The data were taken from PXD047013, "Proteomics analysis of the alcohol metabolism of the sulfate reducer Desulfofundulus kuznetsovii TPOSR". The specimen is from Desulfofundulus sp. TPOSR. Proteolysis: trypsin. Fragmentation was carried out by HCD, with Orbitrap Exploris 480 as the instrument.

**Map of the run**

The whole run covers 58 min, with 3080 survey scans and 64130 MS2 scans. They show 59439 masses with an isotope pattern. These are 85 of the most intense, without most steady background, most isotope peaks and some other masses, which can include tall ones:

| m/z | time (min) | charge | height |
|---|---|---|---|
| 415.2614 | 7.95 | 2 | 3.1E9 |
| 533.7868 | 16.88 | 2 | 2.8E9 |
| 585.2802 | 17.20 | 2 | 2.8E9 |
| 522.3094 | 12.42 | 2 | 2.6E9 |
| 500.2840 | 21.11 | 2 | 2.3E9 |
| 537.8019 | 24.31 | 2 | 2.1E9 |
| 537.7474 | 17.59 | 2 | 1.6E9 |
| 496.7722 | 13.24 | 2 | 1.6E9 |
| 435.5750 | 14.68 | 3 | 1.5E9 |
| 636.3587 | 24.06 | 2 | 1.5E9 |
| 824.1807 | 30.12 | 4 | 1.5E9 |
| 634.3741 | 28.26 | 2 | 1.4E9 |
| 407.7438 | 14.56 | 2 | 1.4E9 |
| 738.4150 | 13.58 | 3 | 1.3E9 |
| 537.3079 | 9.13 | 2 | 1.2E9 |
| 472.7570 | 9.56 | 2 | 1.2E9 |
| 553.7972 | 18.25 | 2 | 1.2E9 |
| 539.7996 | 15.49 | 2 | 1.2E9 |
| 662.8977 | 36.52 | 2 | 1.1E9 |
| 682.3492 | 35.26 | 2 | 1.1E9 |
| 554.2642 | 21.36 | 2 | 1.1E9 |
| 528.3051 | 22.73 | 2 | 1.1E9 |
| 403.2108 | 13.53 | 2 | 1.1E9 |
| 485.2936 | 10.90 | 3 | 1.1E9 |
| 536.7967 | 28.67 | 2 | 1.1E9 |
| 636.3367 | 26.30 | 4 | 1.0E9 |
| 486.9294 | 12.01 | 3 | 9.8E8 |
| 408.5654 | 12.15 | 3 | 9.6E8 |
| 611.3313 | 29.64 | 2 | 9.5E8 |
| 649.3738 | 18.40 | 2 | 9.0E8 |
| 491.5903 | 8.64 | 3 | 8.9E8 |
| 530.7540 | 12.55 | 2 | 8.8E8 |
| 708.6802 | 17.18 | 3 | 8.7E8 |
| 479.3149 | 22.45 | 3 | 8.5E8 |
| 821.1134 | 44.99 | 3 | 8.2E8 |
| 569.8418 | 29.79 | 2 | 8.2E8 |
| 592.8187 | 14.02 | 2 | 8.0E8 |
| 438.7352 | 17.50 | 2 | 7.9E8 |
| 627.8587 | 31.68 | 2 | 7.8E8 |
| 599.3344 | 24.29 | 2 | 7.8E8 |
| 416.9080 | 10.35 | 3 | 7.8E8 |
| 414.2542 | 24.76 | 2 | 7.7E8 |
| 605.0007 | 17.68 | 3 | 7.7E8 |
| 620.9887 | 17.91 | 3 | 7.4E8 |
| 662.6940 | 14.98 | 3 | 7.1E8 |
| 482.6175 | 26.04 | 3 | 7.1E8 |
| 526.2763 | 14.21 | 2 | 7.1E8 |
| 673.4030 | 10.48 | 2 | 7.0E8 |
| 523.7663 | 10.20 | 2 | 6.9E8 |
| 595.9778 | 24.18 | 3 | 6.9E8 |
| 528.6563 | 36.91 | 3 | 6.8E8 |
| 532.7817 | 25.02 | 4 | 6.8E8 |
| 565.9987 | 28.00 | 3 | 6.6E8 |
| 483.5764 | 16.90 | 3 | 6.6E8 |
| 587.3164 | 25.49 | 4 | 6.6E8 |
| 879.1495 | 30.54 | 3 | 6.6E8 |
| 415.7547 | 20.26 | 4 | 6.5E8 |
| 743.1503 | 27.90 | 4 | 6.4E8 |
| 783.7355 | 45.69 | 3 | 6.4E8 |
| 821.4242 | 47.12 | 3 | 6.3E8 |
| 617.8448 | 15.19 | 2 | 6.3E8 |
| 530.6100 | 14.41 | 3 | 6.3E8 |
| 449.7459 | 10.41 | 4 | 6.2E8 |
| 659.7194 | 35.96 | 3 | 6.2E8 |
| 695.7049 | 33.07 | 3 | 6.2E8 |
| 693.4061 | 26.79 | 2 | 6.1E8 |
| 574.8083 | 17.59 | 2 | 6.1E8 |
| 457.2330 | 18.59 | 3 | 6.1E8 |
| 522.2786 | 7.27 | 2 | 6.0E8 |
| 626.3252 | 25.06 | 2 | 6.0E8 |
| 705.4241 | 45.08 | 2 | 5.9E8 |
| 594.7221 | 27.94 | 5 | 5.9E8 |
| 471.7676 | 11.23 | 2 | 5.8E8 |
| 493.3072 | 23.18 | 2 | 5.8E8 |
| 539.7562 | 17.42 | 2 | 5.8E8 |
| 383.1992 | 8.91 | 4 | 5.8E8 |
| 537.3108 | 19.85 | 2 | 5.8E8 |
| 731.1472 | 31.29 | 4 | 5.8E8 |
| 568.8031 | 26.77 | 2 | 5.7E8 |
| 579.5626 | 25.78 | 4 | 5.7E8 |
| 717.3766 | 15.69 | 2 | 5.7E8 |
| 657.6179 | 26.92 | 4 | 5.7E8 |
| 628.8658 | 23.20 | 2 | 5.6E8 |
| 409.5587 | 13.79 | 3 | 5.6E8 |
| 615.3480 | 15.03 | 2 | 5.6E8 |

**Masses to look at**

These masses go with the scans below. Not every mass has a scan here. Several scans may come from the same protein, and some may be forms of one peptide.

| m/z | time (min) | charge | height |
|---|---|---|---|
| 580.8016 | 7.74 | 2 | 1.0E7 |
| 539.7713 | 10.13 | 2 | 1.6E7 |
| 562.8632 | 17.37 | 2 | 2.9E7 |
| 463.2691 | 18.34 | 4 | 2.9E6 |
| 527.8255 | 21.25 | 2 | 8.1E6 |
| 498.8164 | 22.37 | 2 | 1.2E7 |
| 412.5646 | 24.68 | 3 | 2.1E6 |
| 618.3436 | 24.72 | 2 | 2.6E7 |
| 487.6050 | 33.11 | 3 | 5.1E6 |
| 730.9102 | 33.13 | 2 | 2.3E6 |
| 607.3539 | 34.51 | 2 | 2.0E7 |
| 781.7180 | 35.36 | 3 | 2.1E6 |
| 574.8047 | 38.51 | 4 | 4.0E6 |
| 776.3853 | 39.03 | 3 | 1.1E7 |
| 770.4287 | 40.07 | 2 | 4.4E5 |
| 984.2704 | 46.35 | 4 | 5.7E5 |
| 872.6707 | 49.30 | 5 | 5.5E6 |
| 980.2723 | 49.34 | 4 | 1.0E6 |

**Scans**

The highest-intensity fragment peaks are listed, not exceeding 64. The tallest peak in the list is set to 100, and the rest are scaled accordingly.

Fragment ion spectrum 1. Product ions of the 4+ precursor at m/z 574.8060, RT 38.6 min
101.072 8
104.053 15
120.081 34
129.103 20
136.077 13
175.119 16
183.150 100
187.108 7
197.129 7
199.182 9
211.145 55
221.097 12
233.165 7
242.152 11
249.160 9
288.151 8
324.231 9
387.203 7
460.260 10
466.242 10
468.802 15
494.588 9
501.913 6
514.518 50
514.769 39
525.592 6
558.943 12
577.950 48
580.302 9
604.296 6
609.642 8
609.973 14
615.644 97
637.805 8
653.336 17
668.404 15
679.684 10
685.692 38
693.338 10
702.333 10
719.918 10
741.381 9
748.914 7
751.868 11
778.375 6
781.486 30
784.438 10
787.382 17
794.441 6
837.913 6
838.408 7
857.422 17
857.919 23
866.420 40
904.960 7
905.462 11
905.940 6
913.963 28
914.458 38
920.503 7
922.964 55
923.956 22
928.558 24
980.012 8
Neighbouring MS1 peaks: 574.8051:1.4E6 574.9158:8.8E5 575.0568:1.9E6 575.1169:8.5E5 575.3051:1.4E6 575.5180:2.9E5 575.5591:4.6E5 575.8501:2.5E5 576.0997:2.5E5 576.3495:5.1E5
Peak assignments: 175.12 (y1+ +R); 460.26 (y3+ +RE); 288.15 (y4++ +D); 466.24 (y7++ +RAE); 580.30 (y9++ +ID); 387.20 (y9+++); 637.81 (y10++ +D); 702.33 (y11++ +E); 751.87 (y12++ +V); 787.38 (y13++ +A); 837.91 (y14++ +T); 558.94 (y14+++); 866.42 (y15++ +G); 577.95 (y15+++); 922.96 (y16++ +L); 615.64 (y16+++); 653.34 (y17+++ +I); 685.69 (y18+++ +P); 514.52 (y18++++); 242.15 (b3+ +AGI); 914.46 (y7-NH3+); 778.38 (y13-H2O++); 857.42 (y15-H2O++); 913.96 (y16-H2O++); 101.07 (a2+); 183.15 (IP-CO internal); 211.15 (IP internal); 324.23 (IPI internal); 514.77 (y18++++ isotope); 838.41 (y14++ isotope); 857.92 (y15-H2O++ isotope)
Ranked matches:
1) AGIPILGTAVEDIDRAEDRER	secure
Protein: Carbamoyl phosphate synthase large chain (carB, A0A1M6BTE4, Desulfofundulus thermosubterraneus)

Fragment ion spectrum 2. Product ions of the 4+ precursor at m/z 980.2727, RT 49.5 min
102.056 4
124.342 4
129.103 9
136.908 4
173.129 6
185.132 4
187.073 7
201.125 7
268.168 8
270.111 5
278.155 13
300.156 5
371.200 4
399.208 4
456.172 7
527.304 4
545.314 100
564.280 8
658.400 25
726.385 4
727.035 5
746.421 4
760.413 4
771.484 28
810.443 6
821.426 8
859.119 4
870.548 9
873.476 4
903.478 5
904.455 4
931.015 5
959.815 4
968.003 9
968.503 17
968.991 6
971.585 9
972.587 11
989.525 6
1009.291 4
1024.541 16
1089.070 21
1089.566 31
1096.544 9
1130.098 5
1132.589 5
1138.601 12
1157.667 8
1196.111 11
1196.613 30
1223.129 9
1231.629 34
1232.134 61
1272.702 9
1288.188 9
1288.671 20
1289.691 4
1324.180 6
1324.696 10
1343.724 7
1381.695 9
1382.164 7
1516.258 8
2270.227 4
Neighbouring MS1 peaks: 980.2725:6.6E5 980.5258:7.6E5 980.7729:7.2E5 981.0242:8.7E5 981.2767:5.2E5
Peak assignments: 278.16 (y2+ +MK); 545.31 (y5+ +PGI); 658.40 (y6+ +I); 771.48 (y7+ +L); 870.55 (y8+ +V); 971.59 (y9+ +T); 1157.67 (y11+ +GE); 1272.70 (y12+ +D); 1343.72 (y13+ +A); 201.13 (b2+ +VT); 564.28 (b5+ +PEH); 760.41 (b7+ +PV); 873.48 (b8+ +L); 746.42 (b13++); 810.44 (b14++ +Q); 903.48 (b16++ +GE); 968.00 (b17++ +E); 1024.54 (b18++ +L); 1089.07 (b19++ +E); 726.39 (b19+++); 1138.60 (b20++ +V); 1196.11 (b21++ +D); 1231.63 (b22++ +A); 821.43 (b22+++); 1288.19 (b23++ +I); 859.12 (b23+++); 129.10 (y1-H2O+); 1130.10 (b20-NH3++); 1223.13 (b22-NH3++); 1516.26 (b28-NH3++); 173.13 (a2+); 185.13 (AI internal); 187.07 (GE internal); 268.17 (IPG internal); 300.16 (DAI internal); 399.21 (PGIM internal); 102.06 (E immonium); 968.50 (b17++ isotope); 972.59 (y9+ isotope); 1089.57 (b19++ isotope); 1196.61 (b21++ isotope); 1232.13 (b22++ isotope)
Ranked matches:
1) VTPEHPVLVDKYLQGEELEVDAIADGETVLIPGIMK	secure
Protein: Carbamoyl phosphate synthase large chain (carB, A0A1M6BTE4, Desulfofundulus thermosubterraneus)

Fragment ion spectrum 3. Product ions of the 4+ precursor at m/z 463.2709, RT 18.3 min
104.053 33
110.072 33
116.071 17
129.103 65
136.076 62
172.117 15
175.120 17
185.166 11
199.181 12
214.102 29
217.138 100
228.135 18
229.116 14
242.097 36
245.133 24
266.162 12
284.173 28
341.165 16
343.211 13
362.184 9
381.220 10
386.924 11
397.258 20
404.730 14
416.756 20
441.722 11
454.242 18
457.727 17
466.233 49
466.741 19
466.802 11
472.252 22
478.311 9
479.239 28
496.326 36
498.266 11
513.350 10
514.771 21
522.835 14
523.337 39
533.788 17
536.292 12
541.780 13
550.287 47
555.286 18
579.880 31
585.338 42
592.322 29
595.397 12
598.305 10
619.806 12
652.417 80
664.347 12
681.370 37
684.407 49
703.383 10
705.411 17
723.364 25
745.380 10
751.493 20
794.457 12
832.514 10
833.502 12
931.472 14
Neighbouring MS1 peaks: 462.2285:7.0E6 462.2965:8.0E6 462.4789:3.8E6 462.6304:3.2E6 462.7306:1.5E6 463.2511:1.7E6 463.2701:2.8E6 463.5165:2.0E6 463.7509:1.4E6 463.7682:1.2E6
Peak assignments: 284.17 (y2+ +HK); 397.26 (y3+ +L); 496.33 (y4+ +V); 595.40 (y5+ +V); 652.42 (y6+ +G); 751.49 (y7+ +V); 129.10 (y1-H2O+); 266.16 (y2-H2O+); 498.27 (b4-NH3+); 110.07 (H immonium)
Ranked matches:
1) RTKEDAIDPAVGVVLHK with an M+2 precursor	probable
Protein: Pyrimidine-nucleoside phosphorylase (GFC01_07255, A0A6N7ISH9, Desulfofundulus thermobenzoicus)

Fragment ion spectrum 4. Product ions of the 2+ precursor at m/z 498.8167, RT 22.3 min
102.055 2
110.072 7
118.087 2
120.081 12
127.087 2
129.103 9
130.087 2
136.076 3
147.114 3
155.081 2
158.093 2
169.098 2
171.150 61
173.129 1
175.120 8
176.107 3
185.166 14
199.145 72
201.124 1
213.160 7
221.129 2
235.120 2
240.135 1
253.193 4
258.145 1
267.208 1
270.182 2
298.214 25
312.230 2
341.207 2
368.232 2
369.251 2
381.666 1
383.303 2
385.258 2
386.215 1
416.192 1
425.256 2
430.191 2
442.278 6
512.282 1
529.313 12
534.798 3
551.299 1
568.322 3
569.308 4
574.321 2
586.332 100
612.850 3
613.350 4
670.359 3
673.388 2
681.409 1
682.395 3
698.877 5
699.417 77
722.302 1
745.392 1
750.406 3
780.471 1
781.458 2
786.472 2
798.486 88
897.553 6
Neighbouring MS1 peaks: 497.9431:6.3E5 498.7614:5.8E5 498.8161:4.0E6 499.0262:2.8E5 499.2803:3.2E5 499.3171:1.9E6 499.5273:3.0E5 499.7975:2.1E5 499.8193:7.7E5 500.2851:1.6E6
Peak assignments: 175.12 (y1+ +R); 385.26 (y3+ +PI); 442.28 (y4+ +G); 529.31 (y5+ +S); 586.33 (y6+ +G); 699.42 (y7+ +L); 798.49 (y8+ +V); 897.55 (y9+ +V); 199.15 (b2+ +VV); 298.21 (b3+ +V); 158.09 (y1-NH3+); 368.23 (y3-NH3+); 425.26 (y4-NH3+); 512.28 (y5-NH3+); 568.32 (y6-H2O+); 569.31 (y6-NH3+); 681.41 (y7-H2O+); 682.40 (y7-NH3+); 341.21 (y7-H2O++); 780.47 (y8-H2O+); 781.46 (y8-NH3+); 171.15 (a2+); 127.09 (GP-CO internal); 155.08 (GP internal); 185.17 (VL-CO internal); 213.16 (VL internal); 240.14 (LGS-H2O internal); 258.15 (LGS internal); 270.18 (VLG internal); 312.23 (VVL internal); 369.25 (VVLG internal)
Ranked matches:
1) VVVLGSGPIR	secure
Protein: Carbamoyl phosphate synthase large chain (carB, A0A1M6BTE4, Desulfofundulus thermosubterraneus)

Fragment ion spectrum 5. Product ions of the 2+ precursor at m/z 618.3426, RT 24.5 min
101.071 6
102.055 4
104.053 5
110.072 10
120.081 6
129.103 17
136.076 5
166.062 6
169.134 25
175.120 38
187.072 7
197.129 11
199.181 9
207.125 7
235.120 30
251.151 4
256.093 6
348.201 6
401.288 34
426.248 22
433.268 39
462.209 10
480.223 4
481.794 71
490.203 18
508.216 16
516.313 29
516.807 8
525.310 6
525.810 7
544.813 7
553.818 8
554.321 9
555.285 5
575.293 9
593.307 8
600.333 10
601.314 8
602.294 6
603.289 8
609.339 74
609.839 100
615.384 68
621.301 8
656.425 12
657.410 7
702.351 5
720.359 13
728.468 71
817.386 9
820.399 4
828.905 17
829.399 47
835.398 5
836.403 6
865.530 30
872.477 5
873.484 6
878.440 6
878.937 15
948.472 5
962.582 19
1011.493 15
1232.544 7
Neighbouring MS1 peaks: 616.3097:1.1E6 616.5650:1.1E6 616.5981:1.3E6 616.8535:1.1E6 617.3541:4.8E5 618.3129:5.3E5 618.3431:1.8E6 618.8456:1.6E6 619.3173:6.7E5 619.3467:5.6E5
Peak assignments: 175.12 (y1+ +R); 401.29 (y3+ +LI); 516.31 (y4+ +D); 615.38 (y5+ +V); 728.47 (y6+ +I); 865.53 (y7+ +H); 433.27 (y7++); 962.58 (y8+ +P); 481.79 (y8++); 525.31 (y9++ +S); 553.82 (y10++ +G); 187.07 (b2+ +EG); 508.22 (b5+ +SPH); 621.30 (b6+ +I); 835.40 (b8+ +VD); 948.47 (b9+ +L); 544.81 (y10-H2O++); 256.09 (b3-H2O+); 490.20 (b5-H2O+); 603.29 (b6-H2O+); 817.39 (b8-H2O+); 102.06 (a1+); 480.22 (a5+); 593.31 (a6+); 609.34 (prec-H2O++); 207.13 (PH-CO internal); 235.12 (PH internal); 251.15 (HI internal); 348.20 (PHI internal); 110.07 (H immonium); 525.81 (y9++ isotope); 554.32 (y10++ isotope); 609.84 (prec-H2O++ isotope)
Ranked matches:
1) EGSPHIVDLIR	secure
Protein: Carbamoyl phosphate synthase large chain (carB, A0A1M6BTE4, Desulfofundulus thermosubterraneus)

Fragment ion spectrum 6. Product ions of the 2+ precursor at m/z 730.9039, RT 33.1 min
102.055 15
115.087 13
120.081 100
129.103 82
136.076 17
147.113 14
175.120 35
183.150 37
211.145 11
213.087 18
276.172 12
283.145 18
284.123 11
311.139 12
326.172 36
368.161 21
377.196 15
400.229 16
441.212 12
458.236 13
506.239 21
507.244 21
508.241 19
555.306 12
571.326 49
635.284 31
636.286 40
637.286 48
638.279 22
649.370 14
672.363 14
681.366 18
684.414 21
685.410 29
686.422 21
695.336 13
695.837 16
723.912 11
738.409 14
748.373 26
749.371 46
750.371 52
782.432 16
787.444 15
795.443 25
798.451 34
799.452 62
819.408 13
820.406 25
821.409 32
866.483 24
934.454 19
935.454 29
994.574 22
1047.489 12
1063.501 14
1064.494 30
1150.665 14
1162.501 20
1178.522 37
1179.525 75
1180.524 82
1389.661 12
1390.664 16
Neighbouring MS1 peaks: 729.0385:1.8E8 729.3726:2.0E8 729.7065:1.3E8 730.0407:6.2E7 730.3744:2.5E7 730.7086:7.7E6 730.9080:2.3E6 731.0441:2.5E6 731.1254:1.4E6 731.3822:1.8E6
Peak assignments: 147.11 (y1+ +K); 795.44 (y7+); 866.48 (y8+ +A); 994.57 (y9+ +K); 1150.67 (y11+ +GV); 649.37 (y12++ +F); 311.14 (b2+ +YF); 368.16 (b3+ +G); 129.10 (y1-H2O+); 681.37 (y6-NH3+); 283.15 (a2+); 120.08 (F immonium); 136.08 (Y immonium)
Ranked matches:
1) YFGVKAPVFSFAK	secure
Protein: Carbamoyl phosphate synthase large chain (carB, A0A1M6BTE4, Desulfofundulus thermosubterraneus)

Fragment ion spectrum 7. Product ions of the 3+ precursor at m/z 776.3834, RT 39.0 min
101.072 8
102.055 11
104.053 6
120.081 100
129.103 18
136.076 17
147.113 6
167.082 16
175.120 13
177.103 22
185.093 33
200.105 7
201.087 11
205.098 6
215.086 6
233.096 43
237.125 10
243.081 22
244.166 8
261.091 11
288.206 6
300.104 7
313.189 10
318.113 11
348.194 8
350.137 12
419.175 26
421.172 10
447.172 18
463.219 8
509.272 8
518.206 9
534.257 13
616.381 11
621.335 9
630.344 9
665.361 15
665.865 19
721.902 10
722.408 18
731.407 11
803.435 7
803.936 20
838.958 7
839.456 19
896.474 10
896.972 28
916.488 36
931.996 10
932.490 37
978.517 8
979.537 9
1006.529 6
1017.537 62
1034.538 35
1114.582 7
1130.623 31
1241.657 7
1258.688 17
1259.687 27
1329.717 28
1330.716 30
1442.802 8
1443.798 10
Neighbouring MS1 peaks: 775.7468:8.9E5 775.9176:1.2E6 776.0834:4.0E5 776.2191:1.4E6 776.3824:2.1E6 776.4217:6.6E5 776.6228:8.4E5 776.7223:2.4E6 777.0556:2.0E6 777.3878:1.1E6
Peak assignments: 175.12 (y1+ +R); 288.21 (y2+ +I); 616.38 (y5+ +EAK); 731.41 (y6+ +D); 916.49 (y8+ +GQ); 1017.54 (y9+ +T); 509.27 (y9++); 1130.62 (y10+ +I); 1258.69 (y11+ +Q); 1329.72 (y12+ +A); 665.36 (y12++); 1442.80 (y13+ +L); 721.90 (y13++); 803.44 (y14++ +Y); 838.96 (y15++ +A); 896.47 (y16++ +D); 932.00 (y17++ +A); 261.09 (b2+ +EM); 318.11 (b3+ +G); 1241.66 (y11-NH3+); 621.34 (y11-NH3++); 243.08 (b2-H2O+); 300.10 (b3-H2O+); 447.17 (b4-H2O+); 518.21 (b5-H2O+); 102.06 (a1+); 233.10 (a2+); 177.10 (GF-CO internal); 200.11 (AQ internal); 201.09 (EA internal); 205.10 (GF internal); 313.19 (LAQ internal); 348.19 (AYL internal); 350.14 (DAY internal); 421.17 (ADAY internal); 463.22 (DAYL internal); 101.07 (Q immonium); 104.05 (M immonium); 120.08 (F immonium); 136.08 (Y immonium); 665.87 (y12++ isotope); 1259.69 (y11+ isotope); 1330.72 (y12+ isotope); 1443.80 (y13+ isotope)
Ranked matches:
1) EMGFADAYLAQITGQDEAKIR	secure
Protein: Carbamoyl phosphate synthase large chain (carB, A0A1M6BTE4, Desulfofundulus thermosubterraneus)

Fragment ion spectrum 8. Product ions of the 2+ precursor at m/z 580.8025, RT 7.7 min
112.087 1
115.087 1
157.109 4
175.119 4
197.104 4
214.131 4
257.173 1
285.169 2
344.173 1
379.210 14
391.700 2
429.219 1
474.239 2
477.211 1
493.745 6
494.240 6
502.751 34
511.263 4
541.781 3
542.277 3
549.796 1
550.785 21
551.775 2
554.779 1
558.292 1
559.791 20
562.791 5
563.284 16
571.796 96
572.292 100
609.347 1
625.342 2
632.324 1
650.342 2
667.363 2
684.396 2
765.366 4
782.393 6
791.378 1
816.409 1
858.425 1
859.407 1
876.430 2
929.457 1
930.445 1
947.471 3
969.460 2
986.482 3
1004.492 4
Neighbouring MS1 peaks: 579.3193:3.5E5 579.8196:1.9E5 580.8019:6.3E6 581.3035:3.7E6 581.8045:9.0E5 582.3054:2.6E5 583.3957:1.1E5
Peak assignments: 175.12 (y1+ +R); 379.21 (y3+ +GF); 494.24 (y4+ +D); 650.34 (y5+ +R); 876.43 (y7+ +PE); 947.47 (y8+ +A); 474.24 (y8++); 214.13 (b2+ +GR); 285.17 (b3+ +A); 511.26 (b5+ +PE); 667.36 (b6+ +R); 782.39 (b7+ +D); 391.70 (b7++); 986.48 (b9+ +GF); 493.75 (b9++); 157.11 (y1-H2O+); 477.21 (y4-NH3+); 632.32 (y5-H2O+); 858.43 (y7-H2O+); 859.41 (y7-NH3+); 929.46 (y8-H2O+); 930.45 (y8-NH3+); 197.10 (b2-NH3+); 765.37 (b7-NH3+); 969.46 (b9-NH3+); 257.17 (a3+); 571.80 (prec-H2O++); 572.29 (prec-NH3++); 112.09 (R-NH3 immonium)
Ranked matches:
1) GRAPERDGFR	secure
Protein: Carbamoyl phosphate synthase large chain (carB, A0A1M6BTE4, Desulfofundulus thermosubterraneus)

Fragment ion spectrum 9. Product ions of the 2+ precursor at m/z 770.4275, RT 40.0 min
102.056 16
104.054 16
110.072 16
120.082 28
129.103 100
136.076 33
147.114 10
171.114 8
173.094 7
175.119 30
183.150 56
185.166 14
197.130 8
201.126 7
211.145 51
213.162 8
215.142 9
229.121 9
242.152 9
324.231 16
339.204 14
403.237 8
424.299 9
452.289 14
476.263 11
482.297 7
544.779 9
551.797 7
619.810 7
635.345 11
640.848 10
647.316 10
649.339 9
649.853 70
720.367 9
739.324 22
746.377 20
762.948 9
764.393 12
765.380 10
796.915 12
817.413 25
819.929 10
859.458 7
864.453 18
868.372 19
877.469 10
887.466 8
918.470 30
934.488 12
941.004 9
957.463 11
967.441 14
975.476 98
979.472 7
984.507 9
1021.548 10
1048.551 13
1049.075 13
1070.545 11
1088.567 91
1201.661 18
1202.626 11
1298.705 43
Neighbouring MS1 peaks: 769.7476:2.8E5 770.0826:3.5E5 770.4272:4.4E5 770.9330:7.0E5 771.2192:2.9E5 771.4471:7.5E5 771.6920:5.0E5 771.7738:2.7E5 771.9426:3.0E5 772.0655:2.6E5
Relative to scan 1, this peptide measures about 756.35 Da lighter. The peaks in common include that scan's b3+ and y1+. Moved by the same mass, divided by the ion's charge: that scan's y16++ to 544.78 (y10++ here).
Peak assignments: 175.12 (y1+ +R); 403.24 (y3+ +ID); 647.32 (y5+ +ED); 746.38 (y6+ +V); 817.41 (y7+ +A); 918.47 (y8+ +T); 975.48 (y9+ +G); 1088.57 (y10+ +L); 544.78 (y10++); 1201.66 (y11+ +I); 1298.71 (y12+ +P); 649.85 (y12++); 242.15 (b3+ +AGI); 339.20 (b4+ +P); 452.29 (b5+ +I); 957.46 (y9-H2O+); 1070.55 (y10-H2O+); 640.85 (y12-H2O++); 171.11 (GI internal); 173.09 (TA internal); 183.15 (IP-CO internal); 201.13 (VE-CO internal); 211.15 (IP internal); 229.12 (VE internal); 324.23 (IPI internal); 102.06 (E immonium)
Ranked matches:
1) AGIPILGTAVEDIDR	secure
Protein: Carbamoyl phosphate synthase large chain (carB, A0A1M6BTE4, Desulfofundulus thermosubterraneus)

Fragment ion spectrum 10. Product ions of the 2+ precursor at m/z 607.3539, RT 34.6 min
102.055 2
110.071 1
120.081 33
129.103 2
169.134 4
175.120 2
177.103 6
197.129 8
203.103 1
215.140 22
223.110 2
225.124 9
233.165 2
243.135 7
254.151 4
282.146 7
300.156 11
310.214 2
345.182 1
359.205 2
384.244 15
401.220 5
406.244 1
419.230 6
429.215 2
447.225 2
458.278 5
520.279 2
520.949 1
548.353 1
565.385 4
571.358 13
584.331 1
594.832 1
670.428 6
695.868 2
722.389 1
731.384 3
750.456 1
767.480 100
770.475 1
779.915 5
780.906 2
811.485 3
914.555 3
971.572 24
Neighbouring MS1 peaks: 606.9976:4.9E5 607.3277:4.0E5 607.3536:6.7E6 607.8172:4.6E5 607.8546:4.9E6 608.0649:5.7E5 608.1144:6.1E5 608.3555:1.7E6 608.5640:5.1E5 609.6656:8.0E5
Peak assignments: 203.10 (y2+ +PS); 359.21 (y3+ +R); 458.28 (y4+ +V); 571.36 (y5+ +L); 670.43 (y6+ +V); 767.48 (y7+ +P); 384.24 (y7++); 914.56 (y8+ +F); 971.57 (y9+ +G); 243.14 (b2+ +EI); 300.16 (b3+ +G); 447.23 (b4+ +F); 750.46 (y7-NH3+); 225.12 (b2-H2O+); 282.15 (b3-H2O+); 429.22 (b4-H2O+); 102.06 (a1+); 215.14 (a2+); 419.23 (a4+); 169.13 (PV-CO internal); 197.13 (PV internal); 310.21 (PVL internal); 401.22 (GFPV internal); 565.39 (PVLVR internal); 120.08 (F immonium)
Ranked matches:
1) EIGFPVLVRPS	secure
Protein: Carbamoyl phosphate synthase large chain (carB, A0A1M6BTE4, Desulfofundulus thermosubterraneus)

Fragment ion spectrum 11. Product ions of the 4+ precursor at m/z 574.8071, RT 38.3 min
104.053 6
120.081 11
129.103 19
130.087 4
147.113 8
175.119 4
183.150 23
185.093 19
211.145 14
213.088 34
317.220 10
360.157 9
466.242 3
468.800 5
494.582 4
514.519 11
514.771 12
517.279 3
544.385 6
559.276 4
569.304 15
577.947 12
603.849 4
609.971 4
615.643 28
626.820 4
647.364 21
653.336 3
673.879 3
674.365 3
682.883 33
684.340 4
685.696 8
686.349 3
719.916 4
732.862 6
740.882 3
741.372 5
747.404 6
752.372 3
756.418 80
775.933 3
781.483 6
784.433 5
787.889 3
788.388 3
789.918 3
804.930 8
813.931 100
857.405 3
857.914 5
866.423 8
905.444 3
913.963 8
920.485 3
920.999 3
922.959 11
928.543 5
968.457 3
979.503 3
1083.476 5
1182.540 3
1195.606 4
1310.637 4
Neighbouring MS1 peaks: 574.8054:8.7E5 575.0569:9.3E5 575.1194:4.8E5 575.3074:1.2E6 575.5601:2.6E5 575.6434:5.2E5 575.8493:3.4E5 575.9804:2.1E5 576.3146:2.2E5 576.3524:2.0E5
Same precursor as scan 1 and at about the same time. Shared peaks include that scan's y7++, y15++, y15+++, y16++, y16+++, y17+++, y18+++ and y18++++.
Peak assignments: 175.12 (y1+ +R); 466.24 (y7++); 866.42 (y15++); 577.95 (y15+++); 922.96 (y16++ +L); 615.64 (y16+++); 979.50 (y17++ +I); 653.34 (y17+++); 685.70 (y18+++ +P); 514.52 (y18++++); 857.41 (y15-H2O++); 857.91 (y15-NH3++); 913.96 (y16-H2O++); 514.77 (y18++++ isotope)
Ranked matches:
1) AGIPILGTAVEDIDRAEDRER	probable
Protein: Carbamoyl phosphate synthase large chain (carB, A0A1M6BTE4, Desulfofundulus thermosubterraneus)

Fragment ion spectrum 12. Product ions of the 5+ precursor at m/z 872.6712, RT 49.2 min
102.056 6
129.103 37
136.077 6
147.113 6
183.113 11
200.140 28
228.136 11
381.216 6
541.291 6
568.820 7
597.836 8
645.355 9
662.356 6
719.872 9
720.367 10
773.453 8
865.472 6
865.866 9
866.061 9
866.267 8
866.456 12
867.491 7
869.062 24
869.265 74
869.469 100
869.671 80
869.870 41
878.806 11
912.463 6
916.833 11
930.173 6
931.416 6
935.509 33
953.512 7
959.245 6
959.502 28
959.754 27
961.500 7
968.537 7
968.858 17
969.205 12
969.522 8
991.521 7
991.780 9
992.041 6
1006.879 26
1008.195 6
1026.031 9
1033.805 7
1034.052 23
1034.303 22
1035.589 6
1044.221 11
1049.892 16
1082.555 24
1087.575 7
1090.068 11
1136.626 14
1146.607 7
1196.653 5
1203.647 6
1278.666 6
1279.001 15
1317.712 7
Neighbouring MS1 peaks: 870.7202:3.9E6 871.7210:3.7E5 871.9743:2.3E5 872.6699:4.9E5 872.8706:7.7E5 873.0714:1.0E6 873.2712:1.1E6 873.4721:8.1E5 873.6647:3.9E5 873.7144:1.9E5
Peak assignments: none
Ranked matches: unassigned

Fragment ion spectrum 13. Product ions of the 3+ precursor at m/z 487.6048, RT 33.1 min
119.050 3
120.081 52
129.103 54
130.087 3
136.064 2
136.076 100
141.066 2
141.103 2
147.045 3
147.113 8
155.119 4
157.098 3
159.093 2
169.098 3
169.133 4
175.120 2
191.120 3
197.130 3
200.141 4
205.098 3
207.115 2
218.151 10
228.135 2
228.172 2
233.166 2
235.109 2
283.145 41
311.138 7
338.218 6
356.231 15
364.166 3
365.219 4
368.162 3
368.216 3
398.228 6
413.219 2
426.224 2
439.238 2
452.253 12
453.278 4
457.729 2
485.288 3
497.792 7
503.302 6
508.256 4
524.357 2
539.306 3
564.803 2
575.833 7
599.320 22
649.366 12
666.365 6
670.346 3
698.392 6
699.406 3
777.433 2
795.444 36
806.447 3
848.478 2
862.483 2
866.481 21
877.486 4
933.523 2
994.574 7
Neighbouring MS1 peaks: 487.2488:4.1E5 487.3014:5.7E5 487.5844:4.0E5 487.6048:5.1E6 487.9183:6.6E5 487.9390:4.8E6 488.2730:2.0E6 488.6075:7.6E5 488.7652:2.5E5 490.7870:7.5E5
The same neutral mass as scan 6, at another charge and at about the same time. The peaks in common include that scan's b2+, b3+, y1+, y7+, y8+, y9+ and y12++.
Peak assignments: 147.11 (y1+ +K); 218.15 (y2+ +A); 365.22 (y3+ +F); 452.25 (y4+ +S); 599.32 (y5+ +F); 698.39 (y6+ +V); 795.44 (y7+ +P); 398.23 (y7++); 866.48 (y8+ +A); 994.57 (y9+ +K); 497.79 (y9++); 575.83 (y11++ +GV); 649.37 (y12++ +F); 311.14 (b2+ +YF); 368.16 (b3+ +G); 666.37 (b6+ +VKA); 862.48 (b8+ +PV); 129.10 (y1-H2O+); 130.09 (y1-NH3+); 200.14 (y2-H2O+); 777.43 (y7-H2O+); 848.48 (y8-H2O+); 283.15 (a2+); 141.10 (AP-CO internal); 157.10 (GV internal); 169.10 (AP internal); 169.13 (PV-CO internal); 197.13 (PV internal); 205.10 (FG internal); 207.12 (FS-CO internal); 228.17 (VK internal); 235.11 (FS internal); 356.23 (GVKA internal); 120.08 (F immonium); 136.08 (Y immonium)
Ranked matches:
1) YFGVKAPVFSFAK	secure
Protein: Carbamoyl phosphate synthase large chain (carB, A0A1M6BTE4, Desulfofundulus thermosubterraneus)

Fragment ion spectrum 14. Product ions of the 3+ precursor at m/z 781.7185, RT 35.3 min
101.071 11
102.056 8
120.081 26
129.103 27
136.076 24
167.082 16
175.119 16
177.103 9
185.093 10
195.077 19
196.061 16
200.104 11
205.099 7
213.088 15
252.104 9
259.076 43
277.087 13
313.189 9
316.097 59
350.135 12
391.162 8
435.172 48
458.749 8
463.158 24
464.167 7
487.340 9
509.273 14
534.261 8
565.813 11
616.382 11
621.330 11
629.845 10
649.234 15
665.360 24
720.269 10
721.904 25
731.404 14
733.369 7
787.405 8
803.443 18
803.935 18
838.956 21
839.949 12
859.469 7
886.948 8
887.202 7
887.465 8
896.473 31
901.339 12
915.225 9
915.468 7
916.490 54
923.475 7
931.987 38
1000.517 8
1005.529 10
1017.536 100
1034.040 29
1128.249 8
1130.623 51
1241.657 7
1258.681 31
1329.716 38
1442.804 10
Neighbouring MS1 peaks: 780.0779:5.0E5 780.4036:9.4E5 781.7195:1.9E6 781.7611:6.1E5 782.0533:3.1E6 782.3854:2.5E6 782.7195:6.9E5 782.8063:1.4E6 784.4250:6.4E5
Compared with scan 7, this peptide measures about 16.01 Da heavier. Recurring here: that scan's y12+, y12++, y13+, y13++, y14++, y15++, y16++ and y17++.
Peak assignments: 175.12 (y1+ +R); 487.34 (y4+ +AKI); 616.38 (y5+ +E); 731.40 (y6+ +D); 859.47 (y7+ +Q); 916.49 (y8+ +G); 458.75 (y8++); 1017.54 (y9+ +T); 509.27 (y9++); 1130.62 (y10+ +I); 565.81 (y10++); 1258.68 (y11+ +Q); 629.85 (y11++); 1329.72 (y12+ +A); 665.36 (y12++); 1442.80 (y13+ +L); 721.90 (y13++); 803.44 (y14++ +Y); 838.96 (y15++ +A); 896.47 (y16++ +D); 931.99 (y17++ +A); 1005.53 (y18++ +F); 1034.04 (y19++ +G); 277.09 (b2+ +EM(+15.99)); 901.34 (b8+); 1000.52 (y9-NH3+); 1241.66 (y11-NH3+); 621.33 (y11-NH3++); 887.47 (y16-H2O++); 923.48 (y17-NH3++); 213.09 (b2-CH4SO+); 259.08 (b2-H2O+); 316.10 (b3-H2O+); 649.23 (b6-H2O+); 720.27 (b7-H2O+); 102.06 (a1+); 177.10 (GF-CO internal); 200.10 (AQ internal); 205.10 (GF internal); 313.19 (LAQ internal); 350.14 (DAY internal); 391.16 (GFAD internal); 101.07 (Q immonium); 120.08 (F immonium); 136.08 (Y immonium)
Ranked matches:
1) EM(+15.99)GFADAYLAQITGQDEAKIR	secure
Protein: Carbamoyl phosphate synthase large chain (carB, A0A1M6BTE4, Desulfofundulus thermosubterraneus)

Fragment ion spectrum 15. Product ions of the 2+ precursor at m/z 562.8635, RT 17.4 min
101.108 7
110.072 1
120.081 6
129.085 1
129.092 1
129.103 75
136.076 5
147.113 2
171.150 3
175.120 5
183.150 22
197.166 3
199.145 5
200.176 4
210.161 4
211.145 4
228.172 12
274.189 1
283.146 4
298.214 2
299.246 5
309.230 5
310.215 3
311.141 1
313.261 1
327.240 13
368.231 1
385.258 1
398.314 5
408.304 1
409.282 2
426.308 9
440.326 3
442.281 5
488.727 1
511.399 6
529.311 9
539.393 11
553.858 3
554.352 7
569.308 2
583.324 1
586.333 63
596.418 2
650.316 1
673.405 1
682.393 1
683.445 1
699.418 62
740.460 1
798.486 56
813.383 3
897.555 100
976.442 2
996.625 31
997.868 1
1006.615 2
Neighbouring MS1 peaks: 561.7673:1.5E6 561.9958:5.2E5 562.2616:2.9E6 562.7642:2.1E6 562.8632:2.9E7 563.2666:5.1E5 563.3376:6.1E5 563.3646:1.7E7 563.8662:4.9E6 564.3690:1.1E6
Relative to scan 4, this peptide measures about 128.09 Da heavier. The peaks in common include that scan's y1+, y3+, y4+, y5+, y6+, y7+, y8+ and y9+. Shifted by that mass: scan 4's b2+ to 327.24 (b3+ here), b3+ to 426.31 (b4+ here).
Peak assignments: 175.12 (y1+ +R); 385.26 (y3+ +PI); 442.28 (y4+ +G); 529.31 (y5+ +S); 586.33 (y6+ +G); 699.42 (y7+ +L); 798.49 (y8+ +V); 897.56 (y9+ +V); 996.63 (y10+ +V); 228.17 (b2+ +KV); 327.24 (b3+ +V); 426.31 (b4+ +V); 539.39 (b5+ +L); 596.42 (b6+ +G); 683.45 (b7+ +S); 368.23 (y3-NH3+); 569.31 (y6-NH3+); 682.39 (y7-NH3+); 210.16 (b2-H2O+); 211.15 (b2-NH3+); 309.23 (b3-H2O+); 310.22 (b3-NH3+); 409.28 (b4-NH3+); 101.11 (a1+); 200.18 (a2+); 299.25 (a3+); 398.31 (a4+); 511.40 (a5+); 553.86 (prec-H2O++); 554.35 (prec-NH3++); 171.15 (VV-CO internal); 199.15 (VV internal); 298.21 (VVV internal)
Ranked matches:
1) KVVVLGSGPIR	secure
Protein: Carbamoyl phosphate synthase large chain (carB, A0A1M6BTE4, Desulfofundulus thermosubterraneus)

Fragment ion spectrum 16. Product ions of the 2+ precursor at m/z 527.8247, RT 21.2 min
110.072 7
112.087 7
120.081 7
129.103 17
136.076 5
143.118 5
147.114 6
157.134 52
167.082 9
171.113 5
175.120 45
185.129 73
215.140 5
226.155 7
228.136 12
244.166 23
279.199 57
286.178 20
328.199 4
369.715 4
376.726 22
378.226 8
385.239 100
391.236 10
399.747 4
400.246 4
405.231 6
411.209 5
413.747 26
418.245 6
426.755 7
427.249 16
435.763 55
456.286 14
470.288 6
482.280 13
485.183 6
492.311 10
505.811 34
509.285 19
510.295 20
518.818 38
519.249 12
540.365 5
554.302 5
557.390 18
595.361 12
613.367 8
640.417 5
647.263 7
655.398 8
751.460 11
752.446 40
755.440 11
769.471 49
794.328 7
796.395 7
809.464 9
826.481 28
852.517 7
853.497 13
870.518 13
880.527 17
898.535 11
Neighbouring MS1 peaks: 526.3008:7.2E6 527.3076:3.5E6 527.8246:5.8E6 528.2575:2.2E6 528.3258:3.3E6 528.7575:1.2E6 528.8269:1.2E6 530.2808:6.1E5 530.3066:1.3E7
Peak assignments: 175.12 (y1+ +R); 557.39 (y4+ +LLR); 279.20 (y4++); 769.47 (y6+ +PD); 385.24 (y6++); 870.52 (y7+ +T); 435.76 (y7++); 185.13 (b2+ +AL); 286.18 (b3+ +T); 880.53 (b8+); 540.37 (y4-NH3+); 328.20 (y5-NH3++); 751.46 (y6-H2O+); 752.45 (y6-NH3+); 376.73 (y6-NH3++); 853.50 (y7-NH3+); 426.76 (y7-H2O++); 427.25 (y7-NH3++); 157.13 (a2+); 518.82 (prec-H2O++); 215.14 (LT internal); 595.36 (PDLLR internal); 112.09 (R-NH3 immonium)
Ranked matches:
1) ALTPDLLRR	secure
Protein: Carbamoyl phosphate synthase large chain (carB, A0A1M6BTE4, Desulfofundulus thermosubterraneus)

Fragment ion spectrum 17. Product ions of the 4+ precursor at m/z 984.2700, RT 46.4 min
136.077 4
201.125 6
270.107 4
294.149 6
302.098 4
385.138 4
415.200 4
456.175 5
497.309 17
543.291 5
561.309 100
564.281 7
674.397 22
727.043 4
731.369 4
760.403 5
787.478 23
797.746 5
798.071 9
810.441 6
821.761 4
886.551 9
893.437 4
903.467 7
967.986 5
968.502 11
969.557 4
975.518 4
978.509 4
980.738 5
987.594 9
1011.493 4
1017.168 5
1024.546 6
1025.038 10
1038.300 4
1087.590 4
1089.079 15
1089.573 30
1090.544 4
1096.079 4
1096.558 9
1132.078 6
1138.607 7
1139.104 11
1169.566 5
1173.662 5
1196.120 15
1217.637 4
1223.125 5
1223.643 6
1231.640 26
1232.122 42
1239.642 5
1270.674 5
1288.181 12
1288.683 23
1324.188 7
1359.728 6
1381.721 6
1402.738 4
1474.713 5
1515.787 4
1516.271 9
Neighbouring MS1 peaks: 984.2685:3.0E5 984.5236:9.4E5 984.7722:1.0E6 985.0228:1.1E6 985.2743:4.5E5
Against scan 2, the neutral mass is about 15.99 Da heavier. The peaks in common include scan 2's b16++, b17++, b18++, b19++, b20++, b21++, b22++ and b23++. Shifted by that mass: that scan's y2+ to 294.15, y5+ to 561.31, y6+ to 674.40, y7+ to 787.48, y8+ to 886.55.
Peak assignments: 294.15 (y2+ +M(+15.99)K); 561.31 (y5+ +PGI); 674.40 (y6+ +I); 787.48 (y7+ +L); 886.55 (y8+ +V); 987.59 (y9+ +T); 1173.66 (y11+ +GE); 1288.68 (y12+ +D); 1359.73 (y13+ +A); 201.13 (b2+ +VT); 564.28 (b5+ +PEH); 760.40 (b7+ +PV); 1087.59 (b10+ +LVD); 810.44 (b14++); 903.47 (b16++ +GE); 967.99 (b17++ +E); 1024.55 (b18++ +L); 1089.08 (b19++ +E); 1138.61 (b20++ +V); 1196.12 (b21++ +D); 797.75 (b21+++); 1231.64 (b22++ +A); 1288.18 (b23++ +I); 497.31 (y5-CH4SO+); 1270.67 (y12-H2O+); 1223.13 (b22-NH3++); 1515.79 (b28-H2O++); 1516.27 (b28-NH3++); 302.10 (DGE internal); 136.08 (Y immonium); 1089.57 (b19++ isotope); 1139.10 (b20++ isotope)
Ranked matches:
1) VTPEHPVLVDKYLQGEELEVDAIADGETVLIPGIM(+15.99)K	secure
Protein: Carbamoyl phosphate synthase large chain (carB, A0A1M6BTE4, Desulfofundulus thermosubterraneus)

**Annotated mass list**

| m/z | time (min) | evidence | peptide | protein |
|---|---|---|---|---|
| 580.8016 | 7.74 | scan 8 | GRAPERDGFR | carB |
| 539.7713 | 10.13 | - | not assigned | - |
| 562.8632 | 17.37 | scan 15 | KVVVLGSGPIR | carB |
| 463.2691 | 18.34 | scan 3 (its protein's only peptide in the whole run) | RTKEDAIDPAVGVVLHK with an M+2 precursor | Pyrimidine-nucleoside phosphorylase (A0A6N7ISH9) (rests on one peptide) |
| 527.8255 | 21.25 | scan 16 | ALTPDLLRR | carB |
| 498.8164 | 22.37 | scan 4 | VVVLGSGPIR | carB |
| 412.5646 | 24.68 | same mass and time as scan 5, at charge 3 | EGSPHIVDLIR | carB |
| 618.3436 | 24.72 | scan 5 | EGSPHIVDLIR | carB |
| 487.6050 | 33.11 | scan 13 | YFGVKAPVFSFAK | carB |
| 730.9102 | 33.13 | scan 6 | YFGVKAPVFSFAK | carB |
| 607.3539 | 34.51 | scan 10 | EIGFPVLVRPS | carB |
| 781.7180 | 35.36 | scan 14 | EM(+15.99)GFADAYLAQITGQDEAKIR | carB |
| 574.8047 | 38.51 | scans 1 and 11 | AGIPILGTAVEDIDRAEDRER | carB |
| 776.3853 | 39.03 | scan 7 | EMGFADAYLAQITGQDEAKIR | carB |
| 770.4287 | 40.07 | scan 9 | AGIPILGTAVEDIDR | carB |
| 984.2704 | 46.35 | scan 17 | VTPEHPVLVDKYLQGEELEVDAIADGETVLIPGIM(+15.99)K | carB |
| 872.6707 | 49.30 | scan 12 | not assigned | - |
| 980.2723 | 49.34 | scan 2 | VTPEHPVLVDKYLQGEELEVDAIADGETVLIPGIMK | carB |

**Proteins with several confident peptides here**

- Scans 1, 2, 4, 5, 6, 7, 8, 9, 10, 11, 13, 14, 15, 16 and 17: 11 peptides of Carbamoyl phosphate synthase large chain (carB, A0A1M6BTE4, Desulfofundulus thermosubterraneus). These scans cover residues 477-485, 488-508, 554-564, 650-670, 700-710, 737-772, 881-893, 990-1000 and 1014-1023 of its 1071 residues.